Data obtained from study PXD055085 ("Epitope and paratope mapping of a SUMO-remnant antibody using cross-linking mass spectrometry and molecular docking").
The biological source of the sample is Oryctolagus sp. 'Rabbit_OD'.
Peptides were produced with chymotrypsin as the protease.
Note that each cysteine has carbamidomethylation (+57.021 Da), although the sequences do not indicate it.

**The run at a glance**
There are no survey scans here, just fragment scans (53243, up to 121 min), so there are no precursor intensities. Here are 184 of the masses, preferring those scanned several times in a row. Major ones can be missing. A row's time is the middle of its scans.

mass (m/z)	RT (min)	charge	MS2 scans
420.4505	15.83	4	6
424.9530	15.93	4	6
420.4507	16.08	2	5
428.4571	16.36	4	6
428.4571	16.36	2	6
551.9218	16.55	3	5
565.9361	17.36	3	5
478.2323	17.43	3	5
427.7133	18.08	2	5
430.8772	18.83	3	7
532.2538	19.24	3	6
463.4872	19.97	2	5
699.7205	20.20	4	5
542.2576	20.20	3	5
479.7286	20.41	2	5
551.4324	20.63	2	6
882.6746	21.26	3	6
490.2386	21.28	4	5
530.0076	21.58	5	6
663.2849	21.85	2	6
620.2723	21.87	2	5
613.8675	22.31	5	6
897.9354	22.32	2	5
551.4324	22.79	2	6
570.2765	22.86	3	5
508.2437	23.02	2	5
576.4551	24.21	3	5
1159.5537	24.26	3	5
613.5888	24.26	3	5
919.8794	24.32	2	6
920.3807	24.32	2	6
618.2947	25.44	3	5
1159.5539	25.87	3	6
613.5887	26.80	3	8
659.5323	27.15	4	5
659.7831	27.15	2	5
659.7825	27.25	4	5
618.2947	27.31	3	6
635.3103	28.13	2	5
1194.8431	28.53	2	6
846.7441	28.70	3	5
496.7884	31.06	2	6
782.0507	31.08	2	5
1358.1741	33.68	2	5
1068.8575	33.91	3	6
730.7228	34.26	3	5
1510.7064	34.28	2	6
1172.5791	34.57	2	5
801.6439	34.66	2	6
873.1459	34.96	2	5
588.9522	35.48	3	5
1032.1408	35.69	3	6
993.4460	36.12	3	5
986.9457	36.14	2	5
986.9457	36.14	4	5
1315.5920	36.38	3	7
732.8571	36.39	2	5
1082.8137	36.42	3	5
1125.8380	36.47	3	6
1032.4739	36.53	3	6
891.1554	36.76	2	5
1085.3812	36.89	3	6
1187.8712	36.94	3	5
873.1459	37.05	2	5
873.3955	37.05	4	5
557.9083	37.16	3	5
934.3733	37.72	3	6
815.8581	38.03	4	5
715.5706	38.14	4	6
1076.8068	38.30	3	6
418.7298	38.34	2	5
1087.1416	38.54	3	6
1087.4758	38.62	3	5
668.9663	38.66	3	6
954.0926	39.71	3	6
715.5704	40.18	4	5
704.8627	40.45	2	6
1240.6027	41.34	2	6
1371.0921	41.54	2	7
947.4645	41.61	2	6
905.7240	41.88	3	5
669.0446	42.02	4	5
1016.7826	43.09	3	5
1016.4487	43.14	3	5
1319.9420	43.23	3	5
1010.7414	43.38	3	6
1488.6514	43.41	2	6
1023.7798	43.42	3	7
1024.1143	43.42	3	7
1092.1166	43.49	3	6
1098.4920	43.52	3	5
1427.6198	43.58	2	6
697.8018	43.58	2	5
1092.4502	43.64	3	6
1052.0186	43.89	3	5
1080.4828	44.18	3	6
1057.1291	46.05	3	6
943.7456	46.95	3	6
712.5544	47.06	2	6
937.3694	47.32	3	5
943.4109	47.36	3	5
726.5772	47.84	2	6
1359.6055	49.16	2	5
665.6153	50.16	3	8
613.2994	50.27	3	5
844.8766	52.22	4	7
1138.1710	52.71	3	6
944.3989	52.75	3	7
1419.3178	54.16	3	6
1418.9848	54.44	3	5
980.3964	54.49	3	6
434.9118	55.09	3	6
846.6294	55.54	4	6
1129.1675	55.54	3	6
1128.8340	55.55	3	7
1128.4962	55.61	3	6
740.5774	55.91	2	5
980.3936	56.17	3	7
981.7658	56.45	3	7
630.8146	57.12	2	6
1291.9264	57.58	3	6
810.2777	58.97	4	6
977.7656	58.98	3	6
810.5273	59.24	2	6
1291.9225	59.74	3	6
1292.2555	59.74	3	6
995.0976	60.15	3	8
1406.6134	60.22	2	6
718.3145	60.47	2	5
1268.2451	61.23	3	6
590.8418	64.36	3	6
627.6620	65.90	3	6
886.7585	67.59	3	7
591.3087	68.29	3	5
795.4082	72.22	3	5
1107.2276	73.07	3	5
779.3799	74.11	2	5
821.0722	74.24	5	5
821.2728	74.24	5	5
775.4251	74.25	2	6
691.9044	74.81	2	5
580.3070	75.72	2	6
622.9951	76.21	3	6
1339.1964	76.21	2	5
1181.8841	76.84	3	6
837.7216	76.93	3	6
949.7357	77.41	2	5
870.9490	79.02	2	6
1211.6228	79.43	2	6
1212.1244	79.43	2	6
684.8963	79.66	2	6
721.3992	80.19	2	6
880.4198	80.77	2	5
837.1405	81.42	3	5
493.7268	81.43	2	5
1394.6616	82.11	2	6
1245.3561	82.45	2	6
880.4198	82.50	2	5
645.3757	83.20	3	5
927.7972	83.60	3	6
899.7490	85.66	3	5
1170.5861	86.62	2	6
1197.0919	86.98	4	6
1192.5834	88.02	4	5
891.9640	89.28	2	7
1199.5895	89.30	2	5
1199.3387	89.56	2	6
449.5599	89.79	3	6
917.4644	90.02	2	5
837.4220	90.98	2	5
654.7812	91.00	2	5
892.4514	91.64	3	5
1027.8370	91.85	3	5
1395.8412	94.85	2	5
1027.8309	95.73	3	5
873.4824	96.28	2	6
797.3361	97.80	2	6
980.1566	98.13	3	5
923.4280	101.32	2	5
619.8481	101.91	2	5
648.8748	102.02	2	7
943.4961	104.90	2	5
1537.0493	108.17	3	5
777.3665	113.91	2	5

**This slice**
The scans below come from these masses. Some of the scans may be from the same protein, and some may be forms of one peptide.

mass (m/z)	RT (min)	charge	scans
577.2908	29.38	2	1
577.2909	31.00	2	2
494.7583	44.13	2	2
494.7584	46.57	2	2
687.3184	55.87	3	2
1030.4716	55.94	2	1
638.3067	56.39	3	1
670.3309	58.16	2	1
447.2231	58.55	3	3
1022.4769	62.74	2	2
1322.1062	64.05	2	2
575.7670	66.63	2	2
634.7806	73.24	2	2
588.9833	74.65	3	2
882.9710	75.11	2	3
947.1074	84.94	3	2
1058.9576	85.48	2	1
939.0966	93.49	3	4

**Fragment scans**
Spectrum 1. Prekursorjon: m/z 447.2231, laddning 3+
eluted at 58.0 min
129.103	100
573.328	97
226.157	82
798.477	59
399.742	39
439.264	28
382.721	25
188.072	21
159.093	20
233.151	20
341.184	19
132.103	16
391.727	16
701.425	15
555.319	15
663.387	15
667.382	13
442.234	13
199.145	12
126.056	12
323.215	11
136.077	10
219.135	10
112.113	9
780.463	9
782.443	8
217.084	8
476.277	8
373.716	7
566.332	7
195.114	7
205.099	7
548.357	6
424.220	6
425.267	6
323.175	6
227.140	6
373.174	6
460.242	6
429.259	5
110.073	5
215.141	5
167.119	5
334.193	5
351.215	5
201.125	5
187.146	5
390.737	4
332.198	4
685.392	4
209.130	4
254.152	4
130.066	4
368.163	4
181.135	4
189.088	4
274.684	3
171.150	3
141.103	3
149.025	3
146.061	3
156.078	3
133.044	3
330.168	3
Match: (+26)-LSNTNCKKYW
Match confidence: 0.40
Source protein: Chymotrypsinogen A (P00766, Bos taurus), a common contaminant, if the peptide is right
Assignments: 205.099 -> y1, 368.163 -> y2, 227.140 -> b2, 341.184 -> b3, 442.234 -> b4, 209.130 -> b2-H2O, 323.175 -> b3-H2O, 424.220 -> b4-H2O, 112.113 -> a1, 199.145 -> a2, 133.044 -> imm(C(cam)), 136.077 -> imm(Y), 159.093 -> imm(W)

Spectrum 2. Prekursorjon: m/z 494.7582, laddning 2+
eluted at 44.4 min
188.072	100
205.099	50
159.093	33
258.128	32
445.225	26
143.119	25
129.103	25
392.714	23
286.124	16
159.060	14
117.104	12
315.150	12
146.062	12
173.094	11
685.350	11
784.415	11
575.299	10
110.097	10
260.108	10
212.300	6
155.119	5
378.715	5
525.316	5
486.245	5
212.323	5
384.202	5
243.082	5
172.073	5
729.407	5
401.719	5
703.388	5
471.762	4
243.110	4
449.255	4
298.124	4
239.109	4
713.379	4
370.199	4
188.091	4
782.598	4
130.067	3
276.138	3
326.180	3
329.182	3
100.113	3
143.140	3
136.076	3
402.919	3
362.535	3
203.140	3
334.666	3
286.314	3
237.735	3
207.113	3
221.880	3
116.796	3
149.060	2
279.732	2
Match: (+26)-VCKKNGAW
Match confidence: 0.50
Source protein: Chymotrypsinogen A (P00766, Bos taurus), a common contaminant, if the peptide is right
Assignments: 205.099 -> y1, 276.138 -> y2, 575.299 -> y5, 703.388 -> y6, 286.124 -> b2, 713.379 -> b6, 784.415 -> b7, 392.714 -> b7²⁺, 315.150 -> y3-H2O, 384.202 -> b7-NH3²⁺, 258.128 -> a2, 486.245 -> p-NH3²⁺, 243.110 -> int. NGA, 159.093 -> imm(W)

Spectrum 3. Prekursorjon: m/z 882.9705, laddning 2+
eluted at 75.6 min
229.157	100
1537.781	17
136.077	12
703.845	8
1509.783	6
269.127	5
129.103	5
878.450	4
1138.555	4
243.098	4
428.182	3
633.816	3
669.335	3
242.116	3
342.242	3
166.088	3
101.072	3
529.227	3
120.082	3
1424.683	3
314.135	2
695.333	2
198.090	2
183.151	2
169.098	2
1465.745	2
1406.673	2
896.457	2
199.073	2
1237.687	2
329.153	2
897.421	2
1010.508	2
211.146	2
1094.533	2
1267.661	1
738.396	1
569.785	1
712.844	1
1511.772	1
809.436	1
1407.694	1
Match: (+26)-TNANTPDRLQQASLPL
Match confidence: 0.25
Source protein: Chymotrypsinogen A (P00766, Bos taurus), a common contaminant, if the peptide is right
Assignments: 229.157 -> y2, 342.242 -> y3, 1237.687 -> y11, 242.116 -> b2, 211.146 -> y2-H2O, 1406.673 -> b13-NH3, 703.845 -> b13-NH3²⁺, 314.135 -> int. TPD, 101.072 -> imm(Q)

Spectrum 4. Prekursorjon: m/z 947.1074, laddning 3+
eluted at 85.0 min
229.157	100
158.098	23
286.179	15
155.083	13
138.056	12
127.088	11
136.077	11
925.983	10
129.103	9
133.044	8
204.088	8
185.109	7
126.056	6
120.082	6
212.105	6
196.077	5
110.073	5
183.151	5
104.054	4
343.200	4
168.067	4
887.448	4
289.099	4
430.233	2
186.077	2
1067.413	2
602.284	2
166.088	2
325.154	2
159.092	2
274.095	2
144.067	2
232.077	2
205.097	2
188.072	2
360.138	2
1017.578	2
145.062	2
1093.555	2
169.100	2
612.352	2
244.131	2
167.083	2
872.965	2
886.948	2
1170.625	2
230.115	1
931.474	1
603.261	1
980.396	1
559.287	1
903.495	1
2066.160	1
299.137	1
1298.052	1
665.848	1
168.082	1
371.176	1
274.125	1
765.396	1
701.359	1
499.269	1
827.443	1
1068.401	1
Match: (+26)-WGTKIKDAMICAGASGVSSCMGDSGGPL
Match confidence: 0.80
Source protein: Chymotrypsinogen A (P00766, Bos taurus), a common contaminant, if the peptide is right
Assignments: 229.157 -> y2, 286.179 -> y3, 343.200 -> y4, 430.233 -> y5, 602.284 -> y7, 980.396 -> y10, 1067.413 -> y11, 371.176 -> b3, 499.269 -> b4, 612.352 -> b5, 1170.625 -> b10, 665.848 -> b11²⁺, 701.359 -> b12²⁺, 765.396 -> b14²⁺, 886.948 -> b17²⁺, 185.109 -> a1, 127.088 -> int. GP-CO, 145.062 -> int. SG, 155.083 -> int. GP, 212.105 -> int. GGP, 232.077 -> int. CA, 244.131 -> int. KD, 274.125 -> int. IC, 289.099 -> int. CAG, 299.137 -> int. SGGP, 360.138 -> int. CAGA, 104.054 -> imm(M), 133.044 -> imm(C(cam)), 159.092 -> imm(W)

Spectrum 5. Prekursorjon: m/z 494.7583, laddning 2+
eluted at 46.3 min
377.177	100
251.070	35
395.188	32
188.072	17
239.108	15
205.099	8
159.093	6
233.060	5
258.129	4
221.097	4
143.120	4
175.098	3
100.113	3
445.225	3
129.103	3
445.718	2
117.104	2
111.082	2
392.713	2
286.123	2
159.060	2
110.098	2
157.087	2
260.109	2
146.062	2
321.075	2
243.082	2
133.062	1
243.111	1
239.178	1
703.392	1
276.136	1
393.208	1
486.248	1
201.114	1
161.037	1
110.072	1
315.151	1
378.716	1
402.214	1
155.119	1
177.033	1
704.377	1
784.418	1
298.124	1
Match: (+26)-VCKKNGAW
Match confidence: 0.35
Source protein: Chymotrypsinogen A (P00766, Bos taurus), a common contaminant, if the peptide is right
Assignments: 205.099 -> y1, 276.136 -> y2, 703.392 -> y6, 286.123 -> b2, 784.418 -> b7, 392.713 -> b7²⁺, 258.129 -> a2, 486.248 -> p-NH3²⁺, 159.093 -> imm(W)

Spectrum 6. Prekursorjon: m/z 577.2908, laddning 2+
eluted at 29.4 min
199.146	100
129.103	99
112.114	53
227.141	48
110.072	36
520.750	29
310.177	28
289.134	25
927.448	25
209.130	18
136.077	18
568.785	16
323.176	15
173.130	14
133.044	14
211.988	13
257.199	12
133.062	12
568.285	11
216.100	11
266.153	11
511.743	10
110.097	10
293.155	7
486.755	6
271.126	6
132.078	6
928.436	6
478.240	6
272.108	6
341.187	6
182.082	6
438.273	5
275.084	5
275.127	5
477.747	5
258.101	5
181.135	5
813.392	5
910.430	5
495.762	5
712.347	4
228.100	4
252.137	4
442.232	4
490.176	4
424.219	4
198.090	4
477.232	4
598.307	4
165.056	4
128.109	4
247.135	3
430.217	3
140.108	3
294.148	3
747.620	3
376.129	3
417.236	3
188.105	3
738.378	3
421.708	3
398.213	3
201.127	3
Match: (+26)-LSNTNCKKY
Match confidence: 0.80
Source protein: Chymotrypsinogen A (P00766, Bos taurus), a common contaminant, if the peptide is right
Assignments: 182.082 -> y1, 310.177 -> y2, 438.273 -> y3, 598.307 -> y4, 712.347 -> y5, 813.392 -> y6, 927.448 -> y7, 140.108 -> b1, 227.141 -> b2, 341.187 -> b3, 442.232 -> b4, 486.755 -> b8²⁺, 293.155 -> y2-NH3, 910.430 -> y7-NH3, 209.130 -> b2-H2O, 323.176 -> b3-H2O, 424.219 -> b4-H2O, 477.747 -> b8-H2O²⁺, 478.240 -> b8-NH3²⁺, 112.114 -> a1, 199.146 -> a2, 568.285 -> p-H2O²⁺, 568.785 -> p-NH3²⁺, 188.105 -> int. NT-CO, 198.090 -> int. NT-H2O, 216.100 -> int. NT, 257.199 -> int. KK, 275.084 -> int. NC, 289.134 -> int. CK, 376.129 -> int. TNC, 490.176 -> int. NTNC, 133.044 -> imm(C(cam)), 136.077 -> imm(Y)

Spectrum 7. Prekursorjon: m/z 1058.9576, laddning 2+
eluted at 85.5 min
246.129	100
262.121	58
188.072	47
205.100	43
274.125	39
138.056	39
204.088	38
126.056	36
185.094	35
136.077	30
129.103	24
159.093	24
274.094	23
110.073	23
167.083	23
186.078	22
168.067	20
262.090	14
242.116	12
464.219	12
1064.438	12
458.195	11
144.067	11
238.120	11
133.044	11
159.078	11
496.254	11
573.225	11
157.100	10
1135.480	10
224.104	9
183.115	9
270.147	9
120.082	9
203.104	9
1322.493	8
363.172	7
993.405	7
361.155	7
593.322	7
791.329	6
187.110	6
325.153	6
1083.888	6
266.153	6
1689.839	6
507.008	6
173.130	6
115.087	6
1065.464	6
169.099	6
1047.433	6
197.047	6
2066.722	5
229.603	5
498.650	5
Match: CLPSASDDFAAGTTCVTTGW
Match confidence: 0.90
Source protein: Chymotrypsinogen A (P00766, Bos taurus), a common contaminant
Assignments: 205.100 -> y1, 262.121 -> y2, 363.172 -> y3, 464.219 -> y4, 274.125 -> b2, 993.405 -> b9, 1064.438 -> b10, 1135.480 -> b11, 133.044 -> a1, 246.129 -> a2, 361.155 -> int. TCV, 458.195 -> int. PSASD, 573.225 -> int. PSASDD, 120.082 -> imm(F), 159.093 -> imm(W)

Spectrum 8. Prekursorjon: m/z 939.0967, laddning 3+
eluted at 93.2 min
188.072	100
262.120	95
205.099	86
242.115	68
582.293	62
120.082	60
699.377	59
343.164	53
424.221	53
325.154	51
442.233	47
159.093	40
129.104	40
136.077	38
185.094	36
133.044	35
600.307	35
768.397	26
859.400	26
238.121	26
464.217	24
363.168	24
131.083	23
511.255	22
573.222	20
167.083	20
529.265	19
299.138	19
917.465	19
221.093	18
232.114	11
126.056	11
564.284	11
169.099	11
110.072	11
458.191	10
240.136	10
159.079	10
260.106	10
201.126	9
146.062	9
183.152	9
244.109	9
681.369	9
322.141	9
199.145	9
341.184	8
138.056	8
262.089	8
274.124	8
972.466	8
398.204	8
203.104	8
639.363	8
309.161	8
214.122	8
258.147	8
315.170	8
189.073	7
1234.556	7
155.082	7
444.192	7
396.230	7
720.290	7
Match: (+26)-SQTVSAVCLPSASDDFAAGTTCVTTGW
Match confidence: 0.40
Source protein: Chymotrypsinogen A (P00766, Bos taurus), a common contaminant, if the peptide is right
Assignments: 205.099 -> y1, 262.120 -> y2, 363.168 -> y3, 464.217 -> y4, 242.115 -> b2, 343.164 -> b3, 442.233 -> b4, 529.265 -> b5, 600.307 -> b6, 699.377 -> b7, 859.400 -> b8, 244.109 -> y2-H2O, 325.154 -> b3-H2O, 424.221 -> b4-H2O, 511.255 -> b5-H2O, 582.293 -> b6-H2O, 214.122 -> a2, 315.170 -> a3, 131.083 -> int. SA-CO, 159.079 -> int. SA, 167.083 -> int. PS-H2O, 185.094 -> int. PS, 201.126 -> int. TV, 203.104 -> int. TT, 232.114 -> int. VC-CO, 240.136 -> int. VSA-H2O, 258.147 -> int. VSA, 260.106 -> int. VC, 262.089 -> int. TC, 274.124 -> int. CL, 458.191 -> int. PSASD, 573.222 -> int. PSASDD, 120.082 -> imm(F), 133.044 -> imm(C(cam)), 159.093 -> imm(W)

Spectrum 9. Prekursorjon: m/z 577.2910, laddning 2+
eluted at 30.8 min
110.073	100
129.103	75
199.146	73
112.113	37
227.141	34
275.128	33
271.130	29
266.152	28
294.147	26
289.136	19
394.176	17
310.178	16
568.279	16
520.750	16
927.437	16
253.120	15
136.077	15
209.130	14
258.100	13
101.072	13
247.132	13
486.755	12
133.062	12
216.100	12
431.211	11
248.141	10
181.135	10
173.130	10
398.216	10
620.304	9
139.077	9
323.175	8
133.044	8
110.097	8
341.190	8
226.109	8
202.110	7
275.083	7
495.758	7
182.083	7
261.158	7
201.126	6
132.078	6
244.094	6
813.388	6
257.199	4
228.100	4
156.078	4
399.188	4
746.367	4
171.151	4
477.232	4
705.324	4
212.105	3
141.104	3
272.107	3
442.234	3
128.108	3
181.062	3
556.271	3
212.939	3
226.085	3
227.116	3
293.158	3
Match: (+26)-LSNTNCKKY
Match confidence: 0.80
Source protein: Chymotrypsinogen A (P00766, Bos taurus), a common contaminant, if the peptide is right
Assignments: 182.083 -> y1, 310.178 -> y2, 813.388 -> y6, 927.437 -> y7, 227.141 -> b2, 341.190 -> b3, 442.234 -> b4, 556.271 -> b5, 486.755 -> b8²⁺, 209.130 -> b2-H2O, 323.175 -> b3-H2O, 112.113 -> a1, 199.146 -> a2, 568.279 -> p-H2O²⁺, 133.044 -> imm(C(cam)), 136.077 -> imm(Y)

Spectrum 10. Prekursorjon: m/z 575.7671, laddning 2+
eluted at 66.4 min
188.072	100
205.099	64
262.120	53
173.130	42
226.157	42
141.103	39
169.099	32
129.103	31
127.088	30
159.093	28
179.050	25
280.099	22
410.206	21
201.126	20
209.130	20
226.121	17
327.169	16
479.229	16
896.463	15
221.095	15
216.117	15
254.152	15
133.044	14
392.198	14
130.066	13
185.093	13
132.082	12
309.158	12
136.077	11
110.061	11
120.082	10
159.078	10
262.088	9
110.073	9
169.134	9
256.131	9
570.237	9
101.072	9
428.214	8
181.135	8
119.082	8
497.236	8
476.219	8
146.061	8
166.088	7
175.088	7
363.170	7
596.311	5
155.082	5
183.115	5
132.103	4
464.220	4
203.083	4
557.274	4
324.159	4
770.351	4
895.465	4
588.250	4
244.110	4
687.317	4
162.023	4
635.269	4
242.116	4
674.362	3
Against scan 7, this peptide measures about 966.38 Da lighter. Recurring here: scan 7's y1, y2, y3 and y4. Shifted by that mass: scan 7's b11 to 169.099 (b2 here).
Match: (+26)-AAGTTCVTTGW
Match confidence: 0.90
Source protein: Chymotrypsinogen A (P00766, Bos taurus), a common contaminant
Assignments: 205.099 -> y1, 262.120 -> y2, 363.170 -> y3, 464.220 -> y4, 169.099 -> b2, 226.121 -> b3, 327.169 -> b4, 428.214 -> b5, 588.250 -> b6, 687.317 -> b7, 244.110 -> y2-H2O, 309.158 -> b4-H2O, 410.206 -> b5-H2O, 570.237 -> b6-H2O, 770.351 -> b8-H2O, 141.103 -> a2, 133.044 -> imm(C(cam)), 159.093 -> imm(W)

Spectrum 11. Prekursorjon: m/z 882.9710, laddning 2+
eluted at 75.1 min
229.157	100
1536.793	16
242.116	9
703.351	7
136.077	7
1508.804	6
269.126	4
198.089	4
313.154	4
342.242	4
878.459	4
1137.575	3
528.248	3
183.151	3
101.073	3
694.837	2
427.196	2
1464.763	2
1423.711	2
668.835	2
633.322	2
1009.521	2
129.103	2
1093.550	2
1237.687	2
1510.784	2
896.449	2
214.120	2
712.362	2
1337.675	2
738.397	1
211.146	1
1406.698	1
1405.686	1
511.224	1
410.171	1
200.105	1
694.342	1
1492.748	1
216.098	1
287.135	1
Match: (+26)-TNANTPDRLQQASLPL
Match confidence: 0.75
Source protein: Chymotrypsinogen A (P00766, Bos taurus), a common contaminant, if the peptide is right
Assignments: 229.157 -> y2, 342.242 -> y3, 1237.687 -> y11, 242.116 -> b2, 313.154 -> b3, 427.196 -> b4, 528.248 -> b5, 1009.521 -> b9, 1137.575 -> b10, 633.322 -> b11²⁺, 668.835 -> b12²⁺, 1423.711 -> b13, 712.362 -> b13²⁺, 1536.793 -> b14, 211.146 -> y2-H2O, 410.171 -> b4-NH3, 511.224 -> b5-NH3, 1405.686 -> b13-H2O, 1406.698 -> b13-NH3, 703.351 -> b13-H2O²⁺, 214.120 -> a2, 1508.804 -> a14, 198.089 -> int. NT-H2O, 200.105 -> int. QA, 216.098 -> int. NT, 269.126 -> int. ANT-H2O, 287.135 -> int. ANT, 738.397 -> int. PDRLQQ, 101.073 -> imm(Q)

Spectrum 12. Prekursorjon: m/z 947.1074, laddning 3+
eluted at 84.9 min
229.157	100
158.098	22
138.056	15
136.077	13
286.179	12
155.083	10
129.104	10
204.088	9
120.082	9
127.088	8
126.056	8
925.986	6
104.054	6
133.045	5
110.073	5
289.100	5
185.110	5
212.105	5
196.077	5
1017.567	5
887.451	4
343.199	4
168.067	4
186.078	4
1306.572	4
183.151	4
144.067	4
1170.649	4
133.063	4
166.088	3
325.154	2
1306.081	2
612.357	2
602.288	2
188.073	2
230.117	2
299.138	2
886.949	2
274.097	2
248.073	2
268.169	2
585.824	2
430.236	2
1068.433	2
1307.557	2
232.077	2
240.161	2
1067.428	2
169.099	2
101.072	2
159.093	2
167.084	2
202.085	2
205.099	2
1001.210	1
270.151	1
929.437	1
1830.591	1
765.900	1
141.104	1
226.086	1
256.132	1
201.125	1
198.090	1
Match: (+26)-WGTKIKDAMICAGASGVSSCMGDSGGPL
Match confidence: 0.30
Source protein: Chymotrypsinogen A (P00766, Bos taurus), a common contaminant, if the peptide is right
Assignments: 229.157 -> y2, 286.179 -> y3, 343.199 -> y4, 430.236 -> y5, 602.288 -> y7, 1067.428 -> y11, 612.357 -> b5, 1170.649 -> b10, 585.824 -> b10²⁺, 886.949 -> b17²⁺, 1306.081 -> b26²⁺, 268.169 -> y3-H2O, 185.110 -> a1, 127.088 -> int. GP-CO, 155.083 -> int. GP, 202.085 -> int. SGG, 212.105 -> int. GGP, 232.077 -> int. CA, 248.073 -> int. SC, 289.100 -> int. CAG, 299.138 -> int. SGGP, 104.054 -> imm(M), 133.045 -> imm(C(cam)), 159.093 -> imm(W), 1068.433 -> y11+i, 1306.572 -> b26²⁺+i

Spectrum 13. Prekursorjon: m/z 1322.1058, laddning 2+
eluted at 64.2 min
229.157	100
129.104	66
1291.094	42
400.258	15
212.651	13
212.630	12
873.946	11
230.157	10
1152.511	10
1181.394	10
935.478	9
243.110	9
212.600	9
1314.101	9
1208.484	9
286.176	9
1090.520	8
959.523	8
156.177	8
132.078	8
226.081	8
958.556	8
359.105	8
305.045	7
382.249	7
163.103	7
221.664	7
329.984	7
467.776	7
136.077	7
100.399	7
Match: GTKIKDAM(ox)ICAGASGVSSCMGDSGGPL
Match confidence: 0.35
Next best: GTKIKDAMICAGASGVSSCM(ox)GDSGGPL 0.25
Source protein: Chymotrypsinogen A (P00766, Bos taurus), a common contaminant, if the peptide is right
Assignments (best match): 229.157 -> y2, 286.176 -> y3, 400.258 -> b4, 382.249 -> b4-H2O

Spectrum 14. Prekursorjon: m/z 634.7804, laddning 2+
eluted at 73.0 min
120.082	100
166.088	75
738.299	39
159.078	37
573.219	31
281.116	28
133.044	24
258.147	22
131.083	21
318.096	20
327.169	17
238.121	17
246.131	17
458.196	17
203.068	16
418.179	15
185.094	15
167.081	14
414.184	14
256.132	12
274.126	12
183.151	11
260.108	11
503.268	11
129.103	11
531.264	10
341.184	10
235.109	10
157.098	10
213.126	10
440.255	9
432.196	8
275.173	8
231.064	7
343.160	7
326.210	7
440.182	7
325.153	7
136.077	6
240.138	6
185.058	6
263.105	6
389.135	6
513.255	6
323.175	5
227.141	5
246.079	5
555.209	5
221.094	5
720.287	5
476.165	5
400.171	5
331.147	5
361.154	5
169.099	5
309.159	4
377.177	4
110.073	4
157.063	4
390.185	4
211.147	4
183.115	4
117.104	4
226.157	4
Match: SAVCLPSASDDF
Match confidence: 0.99
Source protein: Chymotrypsinogen A (P00766, Bos taurus), a common contaminant
Assignments: 166.088 -> y1, 281.116 -> y2, 738.299 -> y7, 159.078 -> b2, 258.147 -> b3, 418.179 -> b4, 531.264 -> b5, 263.105 -> y2-H2O, 720.287 -> y7-H2O, 240.138 -> b3-H2O, 400.171 -> b4-H2O, 513.255 -> b5-H2O, 131.083 -> a2, 390.185 -> a4, 503.268 -> a5, 157.098 -> int. PS-CO, 167.081 -> int. PS-H2O, 183.151 -> int. LP-CO, 185.058 -> int. SD-H2O, 185.094 -> int. PS, 203.068 -> int. SD, 211.147 -> int. LP, 231.064 -> int. DD, 238.121 -> int. PSA-H2O, 246.131 -> int. CL-CO, 256.132 -> int. PSA, 260.108 -> int. VC, 274.126 -> int. CL, 318.096 -> int. SDD, 331.147 -> int. AVC, 389.135 -> int. ASDD, 573.219 -> int. PSASDD, 120.082 -> imm(F), 133.044 -> imm(C(cam))

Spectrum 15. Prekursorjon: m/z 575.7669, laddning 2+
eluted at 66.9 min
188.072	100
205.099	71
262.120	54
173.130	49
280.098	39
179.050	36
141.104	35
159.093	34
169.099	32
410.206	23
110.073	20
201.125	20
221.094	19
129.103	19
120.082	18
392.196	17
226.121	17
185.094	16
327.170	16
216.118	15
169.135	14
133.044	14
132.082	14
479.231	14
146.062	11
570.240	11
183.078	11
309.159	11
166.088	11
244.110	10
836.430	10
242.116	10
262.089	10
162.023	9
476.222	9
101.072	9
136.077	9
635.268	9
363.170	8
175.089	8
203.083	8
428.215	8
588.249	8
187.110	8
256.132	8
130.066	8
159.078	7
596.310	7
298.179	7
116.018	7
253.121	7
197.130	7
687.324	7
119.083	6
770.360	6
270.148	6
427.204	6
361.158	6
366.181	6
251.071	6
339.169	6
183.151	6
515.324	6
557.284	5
Same precursor as scan 10. The peaks in common include that scan's b3, b4, b5, b6, b7, y1, y2 and y3.
Match: (+26)-AAGTTCVTTGW
Match confidence: 0.85
Source protein: Chymotrypsinogen A (P00766, Bos taurus), a common contaminant
Assignments: 205.099 -> y1, 262.120 -> y2, 363.170 -> y3, 169.099 -> b2, 226.121 -> b3, 327.170 -> b4, 428.215 -> b5, 588.249 -> b6, 687.324 -> b7, 244.110 -> y2-H2O, 309.159 -> b4-H2O, 410.206 -> b5-H2O, 570.240 -> b6-H2O, 770.360 -> b8-H2O, 141.104 -> a2, 361.158 -> int. TCV, 133.044 -> imm(C(cam)), 159.093 -> imm(W)

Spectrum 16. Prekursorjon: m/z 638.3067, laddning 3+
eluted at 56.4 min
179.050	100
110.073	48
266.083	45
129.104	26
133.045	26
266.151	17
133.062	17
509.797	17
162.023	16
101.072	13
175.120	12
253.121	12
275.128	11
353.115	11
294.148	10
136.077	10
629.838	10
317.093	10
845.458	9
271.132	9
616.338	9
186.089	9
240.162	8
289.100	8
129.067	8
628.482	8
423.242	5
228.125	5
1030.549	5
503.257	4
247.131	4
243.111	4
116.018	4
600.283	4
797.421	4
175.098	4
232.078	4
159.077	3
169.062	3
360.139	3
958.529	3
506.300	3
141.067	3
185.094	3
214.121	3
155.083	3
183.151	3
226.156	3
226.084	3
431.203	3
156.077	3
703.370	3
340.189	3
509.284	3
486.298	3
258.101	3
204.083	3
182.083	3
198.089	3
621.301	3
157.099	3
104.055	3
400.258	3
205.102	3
Match: GTKIKDAMICAGASGVSSC
Match confidence: 0.90
Source protein: Chymotrypsinogen A (P00766, Bos taurus), a common contaminant
Assignments: 179.050 -> y1, 266.083 -> y2, 353.115 -> y3, 159.077 -> b2, 400.258 -> b4, 845.458 -> b8, 141.067 -> b2-H2O, 289.100 -> int. CAG, 360.139 -> int. CAGA, 104.055 -> imm(M), 133.045 -> imm(C(cam))

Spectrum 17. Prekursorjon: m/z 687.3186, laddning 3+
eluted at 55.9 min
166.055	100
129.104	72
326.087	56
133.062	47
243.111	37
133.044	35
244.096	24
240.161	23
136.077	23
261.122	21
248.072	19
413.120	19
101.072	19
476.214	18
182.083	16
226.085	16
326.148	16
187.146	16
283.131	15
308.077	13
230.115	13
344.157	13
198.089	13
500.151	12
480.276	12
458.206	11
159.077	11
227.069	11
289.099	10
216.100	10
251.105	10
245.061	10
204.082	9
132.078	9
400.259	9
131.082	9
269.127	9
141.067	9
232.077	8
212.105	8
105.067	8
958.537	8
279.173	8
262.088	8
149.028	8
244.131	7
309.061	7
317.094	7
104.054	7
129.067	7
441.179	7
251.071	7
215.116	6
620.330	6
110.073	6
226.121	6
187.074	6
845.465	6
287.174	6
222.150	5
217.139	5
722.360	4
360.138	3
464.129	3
Relative to scan 16, the neutral mass is about 147.04 Da heavier. Recurring here: scan 16's b2, b4 and b8. Shifted by that mass: that scan's y1 to 326.087 (y2 here), y2 to 413.120 (y3 here), y3 to 500.151 (y4 here).
Match: GTKIKDAMICAGASGVSSCM(ox)
Match confidence: 0.90
Source protein: Chymotrypsinogen A (P00766, Bos taurus), a common contaminant
Assignments: 166.055 -> y1, 326.087 -> y2, 413.120 -> y3, 500.151 -> y4, 159.077 -> b2, 287.174 -> b3, 400.259 -> b4, 845.465 -> b8, 958.537 -> b9, 262.088 -> y2-CH4SO, 308.077 -> y2-H2O, 141.067 -> b2-H2O, 722.360 -> b15-H2O²⁺, 131.082 -> a2, 198.089 -> int. GAS-H2O, 216.100 -> int. GAS, 226.121 -> int. SGV-H2O, 244.131 -> int. SGV, 289.099 -> int. CAG, 360.138 -> int. CAGA, 104.054 -> imm(M), 133.044 -> imm(C(cam))

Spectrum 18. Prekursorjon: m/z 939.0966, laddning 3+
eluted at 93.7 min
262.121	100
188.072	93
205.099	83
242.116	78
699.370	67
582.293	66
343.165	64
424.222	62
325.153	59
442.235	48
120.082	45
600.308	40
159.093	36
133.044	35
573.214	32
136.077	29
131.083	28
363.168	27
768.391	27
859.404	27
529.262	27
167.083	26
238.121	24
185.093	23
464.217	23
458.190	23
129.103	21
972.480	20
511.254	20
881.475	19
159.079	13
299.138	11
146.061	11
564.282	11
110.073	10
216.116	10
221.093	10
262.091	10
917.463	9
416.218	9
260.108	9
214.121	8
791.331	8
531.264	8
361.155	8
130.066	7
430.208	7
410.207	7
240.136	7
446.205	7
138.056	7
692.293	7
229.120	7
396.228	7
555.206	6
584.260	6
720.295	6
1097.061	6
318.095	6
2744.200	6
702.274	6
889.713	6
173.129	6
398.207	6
Match: (+26)-SQTVSAVCLPSASDDFAAGTTCVTTGW
Match confidence: 0.40
Source protein: Chymotrypsinogen A (P00766, Bos taurus), a common contaminant, if the peptide is right
Assignments: 205.099 -> y1, 262.121 -> y2, 363.168 -> y3, 464.217 -> y4, 242.116 -> b2, 343.165 -> b3, 442.235 -> b4, 529.262 -> b5, 600.308 -> b6, 699.370 -> b7, 859.404 -> b8, 972.480 -> b9, 446.205 -> y4-H2O, 325.153 -> b3-H2O, 424.222 -> b4-H2O, 511.254 -> b5-H2O, 582.293 -> b6-H2O, 214.121 -> a2, 131.083 -> int. SA-CO, 159.079 -> int. SA, 167.083 -> int. PS-H2O, 185.093 -> int. PS, 260.108 -> int. VC, 318.095 -> int. SDD, 361.155 -> int. TCV, 416.218 -> int. QTVS, 458.190 -> int. PSASD, 120.082 -> imm(F), 133.044 -> imm(C(cam)), 159.093 -> imm(W)

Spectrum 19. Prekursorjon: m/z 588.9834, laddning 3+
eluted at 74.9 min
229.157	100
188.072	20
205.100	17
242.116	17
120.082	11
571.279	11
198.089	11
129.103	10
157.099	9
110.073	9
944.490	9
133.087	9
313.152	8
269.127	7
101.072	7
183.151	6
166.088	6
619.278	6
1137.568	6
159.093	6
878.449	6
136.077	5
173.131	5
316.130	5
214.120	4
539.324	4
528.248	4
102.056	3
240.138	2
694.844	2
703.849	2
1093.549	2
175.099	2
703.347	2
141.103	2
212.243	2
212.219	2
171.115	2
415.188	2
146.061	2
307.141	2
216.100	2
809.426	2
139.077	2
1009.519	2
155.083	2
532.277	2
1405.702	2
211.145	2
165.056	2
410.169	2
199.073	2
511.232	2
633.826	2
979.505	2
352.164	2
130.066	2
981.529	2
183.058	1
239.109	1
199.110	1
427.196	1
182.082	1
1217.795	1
Match: (+26)-TNANTPDRLQQASLPL
Match confidence: 0.30
Source protein: Chymotrypsinogen A (P00766, Bos taurus), a common contaminant, if the peptide is right
Assignments: 229.157 -> y2, 242.116 -> b2, 313.152 -> b3, 427.196 -> b4, 528.248 -> b5, 1009.519 -> b9, 1137.568 -> b10, 211.145 -> y2-H2O, 410.169 -> b4-NH3, 1405.702 -> b13-H2O, 703.347 -> b13-H2O²⁺, 703.849 -> b13-NH3²⁺, 214.120 -> a2, 101.072 -> imm(Q)

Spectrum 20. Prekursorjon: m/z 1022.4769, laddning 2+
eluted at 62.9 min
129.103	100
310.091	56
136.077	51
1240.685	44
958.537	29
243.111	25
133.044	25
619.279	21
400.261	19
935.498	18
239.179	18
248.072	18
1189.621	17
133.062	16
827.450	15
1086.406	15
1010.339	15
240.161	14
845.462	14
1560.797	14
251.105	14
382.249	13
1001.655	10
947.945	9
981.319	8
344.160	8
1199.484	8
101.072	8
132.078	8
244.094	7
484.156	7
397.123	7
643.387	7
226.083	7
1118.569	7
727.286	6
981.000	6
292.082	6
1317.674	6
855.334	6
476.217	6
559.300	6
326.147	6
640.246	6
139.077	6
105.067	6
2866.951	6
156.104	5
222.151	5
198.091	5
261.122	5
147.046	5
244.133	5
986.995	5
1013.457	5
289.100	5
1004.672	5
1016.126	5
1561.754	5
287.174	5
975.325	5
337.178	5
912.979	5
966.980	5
Relative to scan 17, this peptide measures about 15.99 Da lighter. Recurring here: that scan's b3, b4, b8 and b9. Shifted by that mass: that scan's y2 to 310.091, y3 to 397.123, y4 to 484.156.
Match: GTKIKDAMICAGASGVSSCM
Match confidence: 0.99
Source protein: Chymotrypsinogen A (P00766, Bos taurus), a common contaminant
Assignments: 310.091 -> y2, 397.123 -> y3, 484.156 -> y4, 640.246 -> y6, 727.286 -> y7, 855.334 -> y9, 1086.406 -> y11, 1199.484 -> y12, 287.174 -> b3, 400.261 -> b4, 643.387 -> b6, 845.462 -> b8, 958.537 -> b9, 1118.569 -> b10, 1189.621 -> b11, 1317.674 -> b13, 1560.797 -> b16, 947.945 -> b19²⁺, 292.082 -> y2-H2O, 382.249 -> b4-H2O, 827.450 -> b8-H2O, 1013.457 -> p-H2O²⁺, 244.133 -> int. SGV, 289.100 -> int. CAG, 133.044 -> imm(C(cam))

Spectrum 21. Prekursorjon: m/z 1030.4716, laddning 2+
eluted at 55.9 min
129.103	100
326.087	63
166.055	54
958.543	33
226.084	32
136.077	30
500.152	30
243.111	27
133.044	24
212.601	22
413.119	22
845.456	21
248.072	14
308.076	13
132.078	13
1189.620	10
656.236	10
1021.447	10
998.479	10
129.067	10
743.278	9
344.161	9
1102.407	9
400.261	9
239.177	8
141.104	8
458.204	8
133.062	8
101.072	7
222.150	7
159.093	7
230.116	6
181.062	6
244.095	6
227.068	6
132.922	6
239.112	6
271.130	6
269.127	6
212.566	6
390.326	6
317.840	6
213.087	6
The same neutral mass as scan 17, in a different charge state and at about the same time. Recurring here: that scan's b4, b8, b9, y1, y2, y3 and y4.
Match: GTKIKDAMICAGASGVSSCM(ox)
Match confidence: 0.99
Source protein: Chymotrypsinogen A (P00766, Bos taurus), a common contaminant
Assignments: 166.055 -> y1, 326.087 -> y2, 413.119 -> y3, 500.152 -> y4, 656.236 -> y6, 743.278 -> y7, 1102.407 -> y11, 400.261 -> b4, 845.456 -> b8, 958.543 -> b9, 1189.620 -> b11, 308.076 -> y2-H2O, 998.479 -> p-CH4SO²⁺, 133.044 -> imm(C(cam))

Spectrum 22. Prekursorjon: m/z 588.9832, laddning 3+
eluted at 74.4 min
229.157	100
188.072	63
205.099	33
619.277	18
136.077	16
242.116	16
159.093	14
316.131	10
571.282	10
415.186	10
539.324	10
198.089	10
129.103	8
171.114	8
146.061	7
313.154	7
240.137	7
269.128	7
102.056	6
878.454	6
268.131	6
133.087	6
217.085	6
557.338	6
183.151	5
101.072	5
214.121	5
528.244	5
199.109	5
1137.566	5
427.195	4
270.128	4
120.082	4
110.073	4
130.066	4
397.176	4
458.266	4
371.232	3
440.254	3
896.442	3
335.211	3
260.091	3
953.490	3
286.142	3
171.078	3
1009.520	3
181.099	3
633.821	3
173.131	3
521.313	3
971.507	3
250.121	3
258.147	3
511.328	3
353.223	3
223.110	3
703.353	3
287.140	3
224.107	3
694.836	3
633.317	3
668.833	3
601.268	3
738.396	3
Match: (+26)-TNANTPDRLQQASLPL
Match confidence: 0.90
Source protein: Chymotrypsinogen A (P00766, Bos taurus), a common contaminant
Assignments: 229.157 -> y2, 242.116 -> b2, 313.154 -> b3, 427.195 -> b4, 528.244 -> b5, 1009.520 -> b9, 1137.566 -> b10, 633.317 -> b11²⁺, 668.833 -> b12²⁺, 224.107 -> b2-H2O, 703.353 -> b13-H2O²⁺, 214.121 -> a2, 738.396 -> int. PDRLQQ, 101.072 -> imm(Q), 633.821 -> b11²⁺+i

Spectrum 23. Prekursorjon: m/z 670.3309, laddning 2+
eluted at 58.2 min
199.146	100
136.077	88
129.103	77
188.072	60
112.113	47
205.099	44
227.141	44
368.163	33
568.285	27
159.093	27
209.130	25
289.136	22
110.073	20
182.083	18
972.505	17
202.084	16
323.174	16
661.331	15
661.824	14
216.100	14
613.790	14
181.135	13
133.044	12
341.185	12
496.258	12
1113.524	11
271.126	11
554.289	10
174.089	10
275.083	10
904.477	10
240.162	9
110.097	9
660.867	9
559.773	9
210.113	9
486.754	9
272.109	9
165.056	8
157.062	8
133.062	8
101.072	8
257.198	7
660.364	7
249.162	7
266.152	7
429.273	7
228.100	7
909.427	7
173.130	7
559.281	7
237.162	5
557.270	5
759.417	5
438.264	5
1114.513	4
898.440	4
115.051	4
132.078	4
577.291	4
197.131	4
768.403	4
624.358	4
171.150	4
Match: (+26)-LSNTNCKKYW
Match confidence: 0.45
Source protein: Chymotrypsinogen A (P00766, Bos taurus), a common contaminant, if the peptide is right
Assignments: 205.099 -> y1, 368.163 -> y2, 496.258 -> y3, 624.358 -> y4, 898.440 -> y6, 1113.524 -> y8, 557.270 -> y8²⁺, 227.141 -> b2, 341.185 -> b3, 972.505 -> b8, 486.754 -> b8²⁺, 568.285 -> b9²⁺, 209.130 -> b2-H2O, 323.174 -> b3-H2O, 559.281 -> b9-H2O²⁺, 559.773 -> b9-NH3²⁺, 112.113 -> a1, 199.146 -> a2, 661.331 -> p-H2O²⁺, 661.824 -> p-NH3²⁺, 174.089 -> int. SN-CO, 202.084 -> int. SN, 216.100 -> int. NT, 257.198 -> int. KK, 275.083 -> int. NC, 289.136 -> int. CK, 133.044 -> imm(C(cam)), 136.077 -> imm(Y), 159.093 -> imm(W)

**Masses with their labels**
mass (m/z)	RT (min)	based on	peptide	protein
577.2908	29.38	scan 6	(+26)-LSNTNCKKY (uncertain)	Chymotrypsinogen A (P00766) of Bos taurus, a contaminant, if the peptide is right
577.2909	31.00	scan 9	(+26)-LSNTNCKKY (uncertain)	Chymotrypsinogen A (P00766) of Bos taurus, a contaminant, if the peptide is right
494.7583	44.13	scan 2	(+26)-VCKKNGAW (only a guess)	Chymotrypsinogen A (P00766) of Bos taurus, a contaminant, if the peptide is right
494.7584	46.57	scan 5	(+26)-VCKKNGAW (only a guess)	Chymotrypsinogen A (P00766) of Bos taurus, a contaminant, if the peptide is right
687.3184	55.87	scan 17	GTKIKDAMICAGASGVSSCM(ox)	Chymotrypsinogen A (P00766) of Bos taurus, a contaminant
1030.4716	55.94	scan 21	GTKIKDAMICAGASGVSSCM(ox)	Chymotrypsinogen A (P00766) of Bos taurus, a contaminant
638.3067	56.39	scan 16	GTKIKDAMICAGASGVSSC	Chymotrypsinogen A (P00766) of Bos taurus, a contaminant
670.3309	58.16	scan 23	(+26)-LSNTNCKKYW (only a guess)	Chymotrypsinogen A (P00766) of Bos taurus, a contaminant, if the peptide is right
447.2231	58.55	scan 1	(+26)-LSNTNCKKYW (only a guess)	Chymotrypsinogen A (P00766) of Bos taurus, a contaminant, if the peptide is right
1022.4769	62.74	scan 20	GTKIKDAMICAGASGVSSCM	Chymotrypsinogen A (P00766) of Bos taurus, a contaminant
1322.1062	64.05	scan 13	GTKIKDAM(ox)ICAGASGVSSCMGDSGGPL (only a guess)	Chymotrypsinogen A (P00766) of Bos taurus, a contaminant, if the peptide is right
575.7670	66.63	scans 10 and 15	(+26)-AAGTTCVTTGW	Chymotrypsinogen A (P00766) of Bos taurus, a contaminant
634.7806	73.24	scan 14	SAVCLPSASDDF	Chymotrypsinogen A (P00766) of Bos taurus, a contaminant
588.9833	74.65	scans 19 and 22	(+26)-TNANTPDRLQQASLPL	Chymotrypsinogen A (P00766) of Bos taurus, a contaminant
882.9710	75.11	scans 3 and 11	(+26)-TNANTPDRLQQASLPL (uncertain)	Chymotrypsinogen A (P00766) of Bos taurus, a contaminant, if the peptide is right
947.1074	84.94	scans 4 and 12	(+26)-WGTKIKDAMICAGASGVSSCMGDSGGPL (uncertain)	Chymotrypsinogen A (P00766) of Bos taurus, a contaminant, if the peptide is right
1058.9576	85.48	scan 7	CLPSASDDFAAGTTCVTTGW	Chymotrypsinogen A (P00766) of Bos taurus, a contaminant
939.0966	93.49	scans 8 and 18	(+26)-SQTVSAVCLPSASDDFAAGTTCVTTGW (only a guess)	Chymotrypsinogen A (P00766) of Bos taurus, a contaminant, if the peptide is right

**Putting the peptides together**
- Scans 7, 10, 14, 15, 16, 17, 20, 21 and 22: 6 peptides of Chymotrypsinogen A (P00766, Bos taurus), a common contaminant. These scans cover residues 119-141, 147-162 and 173-192 of its 245 residues. Scans 1, 2, 3, 4, 5, 6, 8, 9, 11, 12, 13, 18, 19 and 23 may belong here too.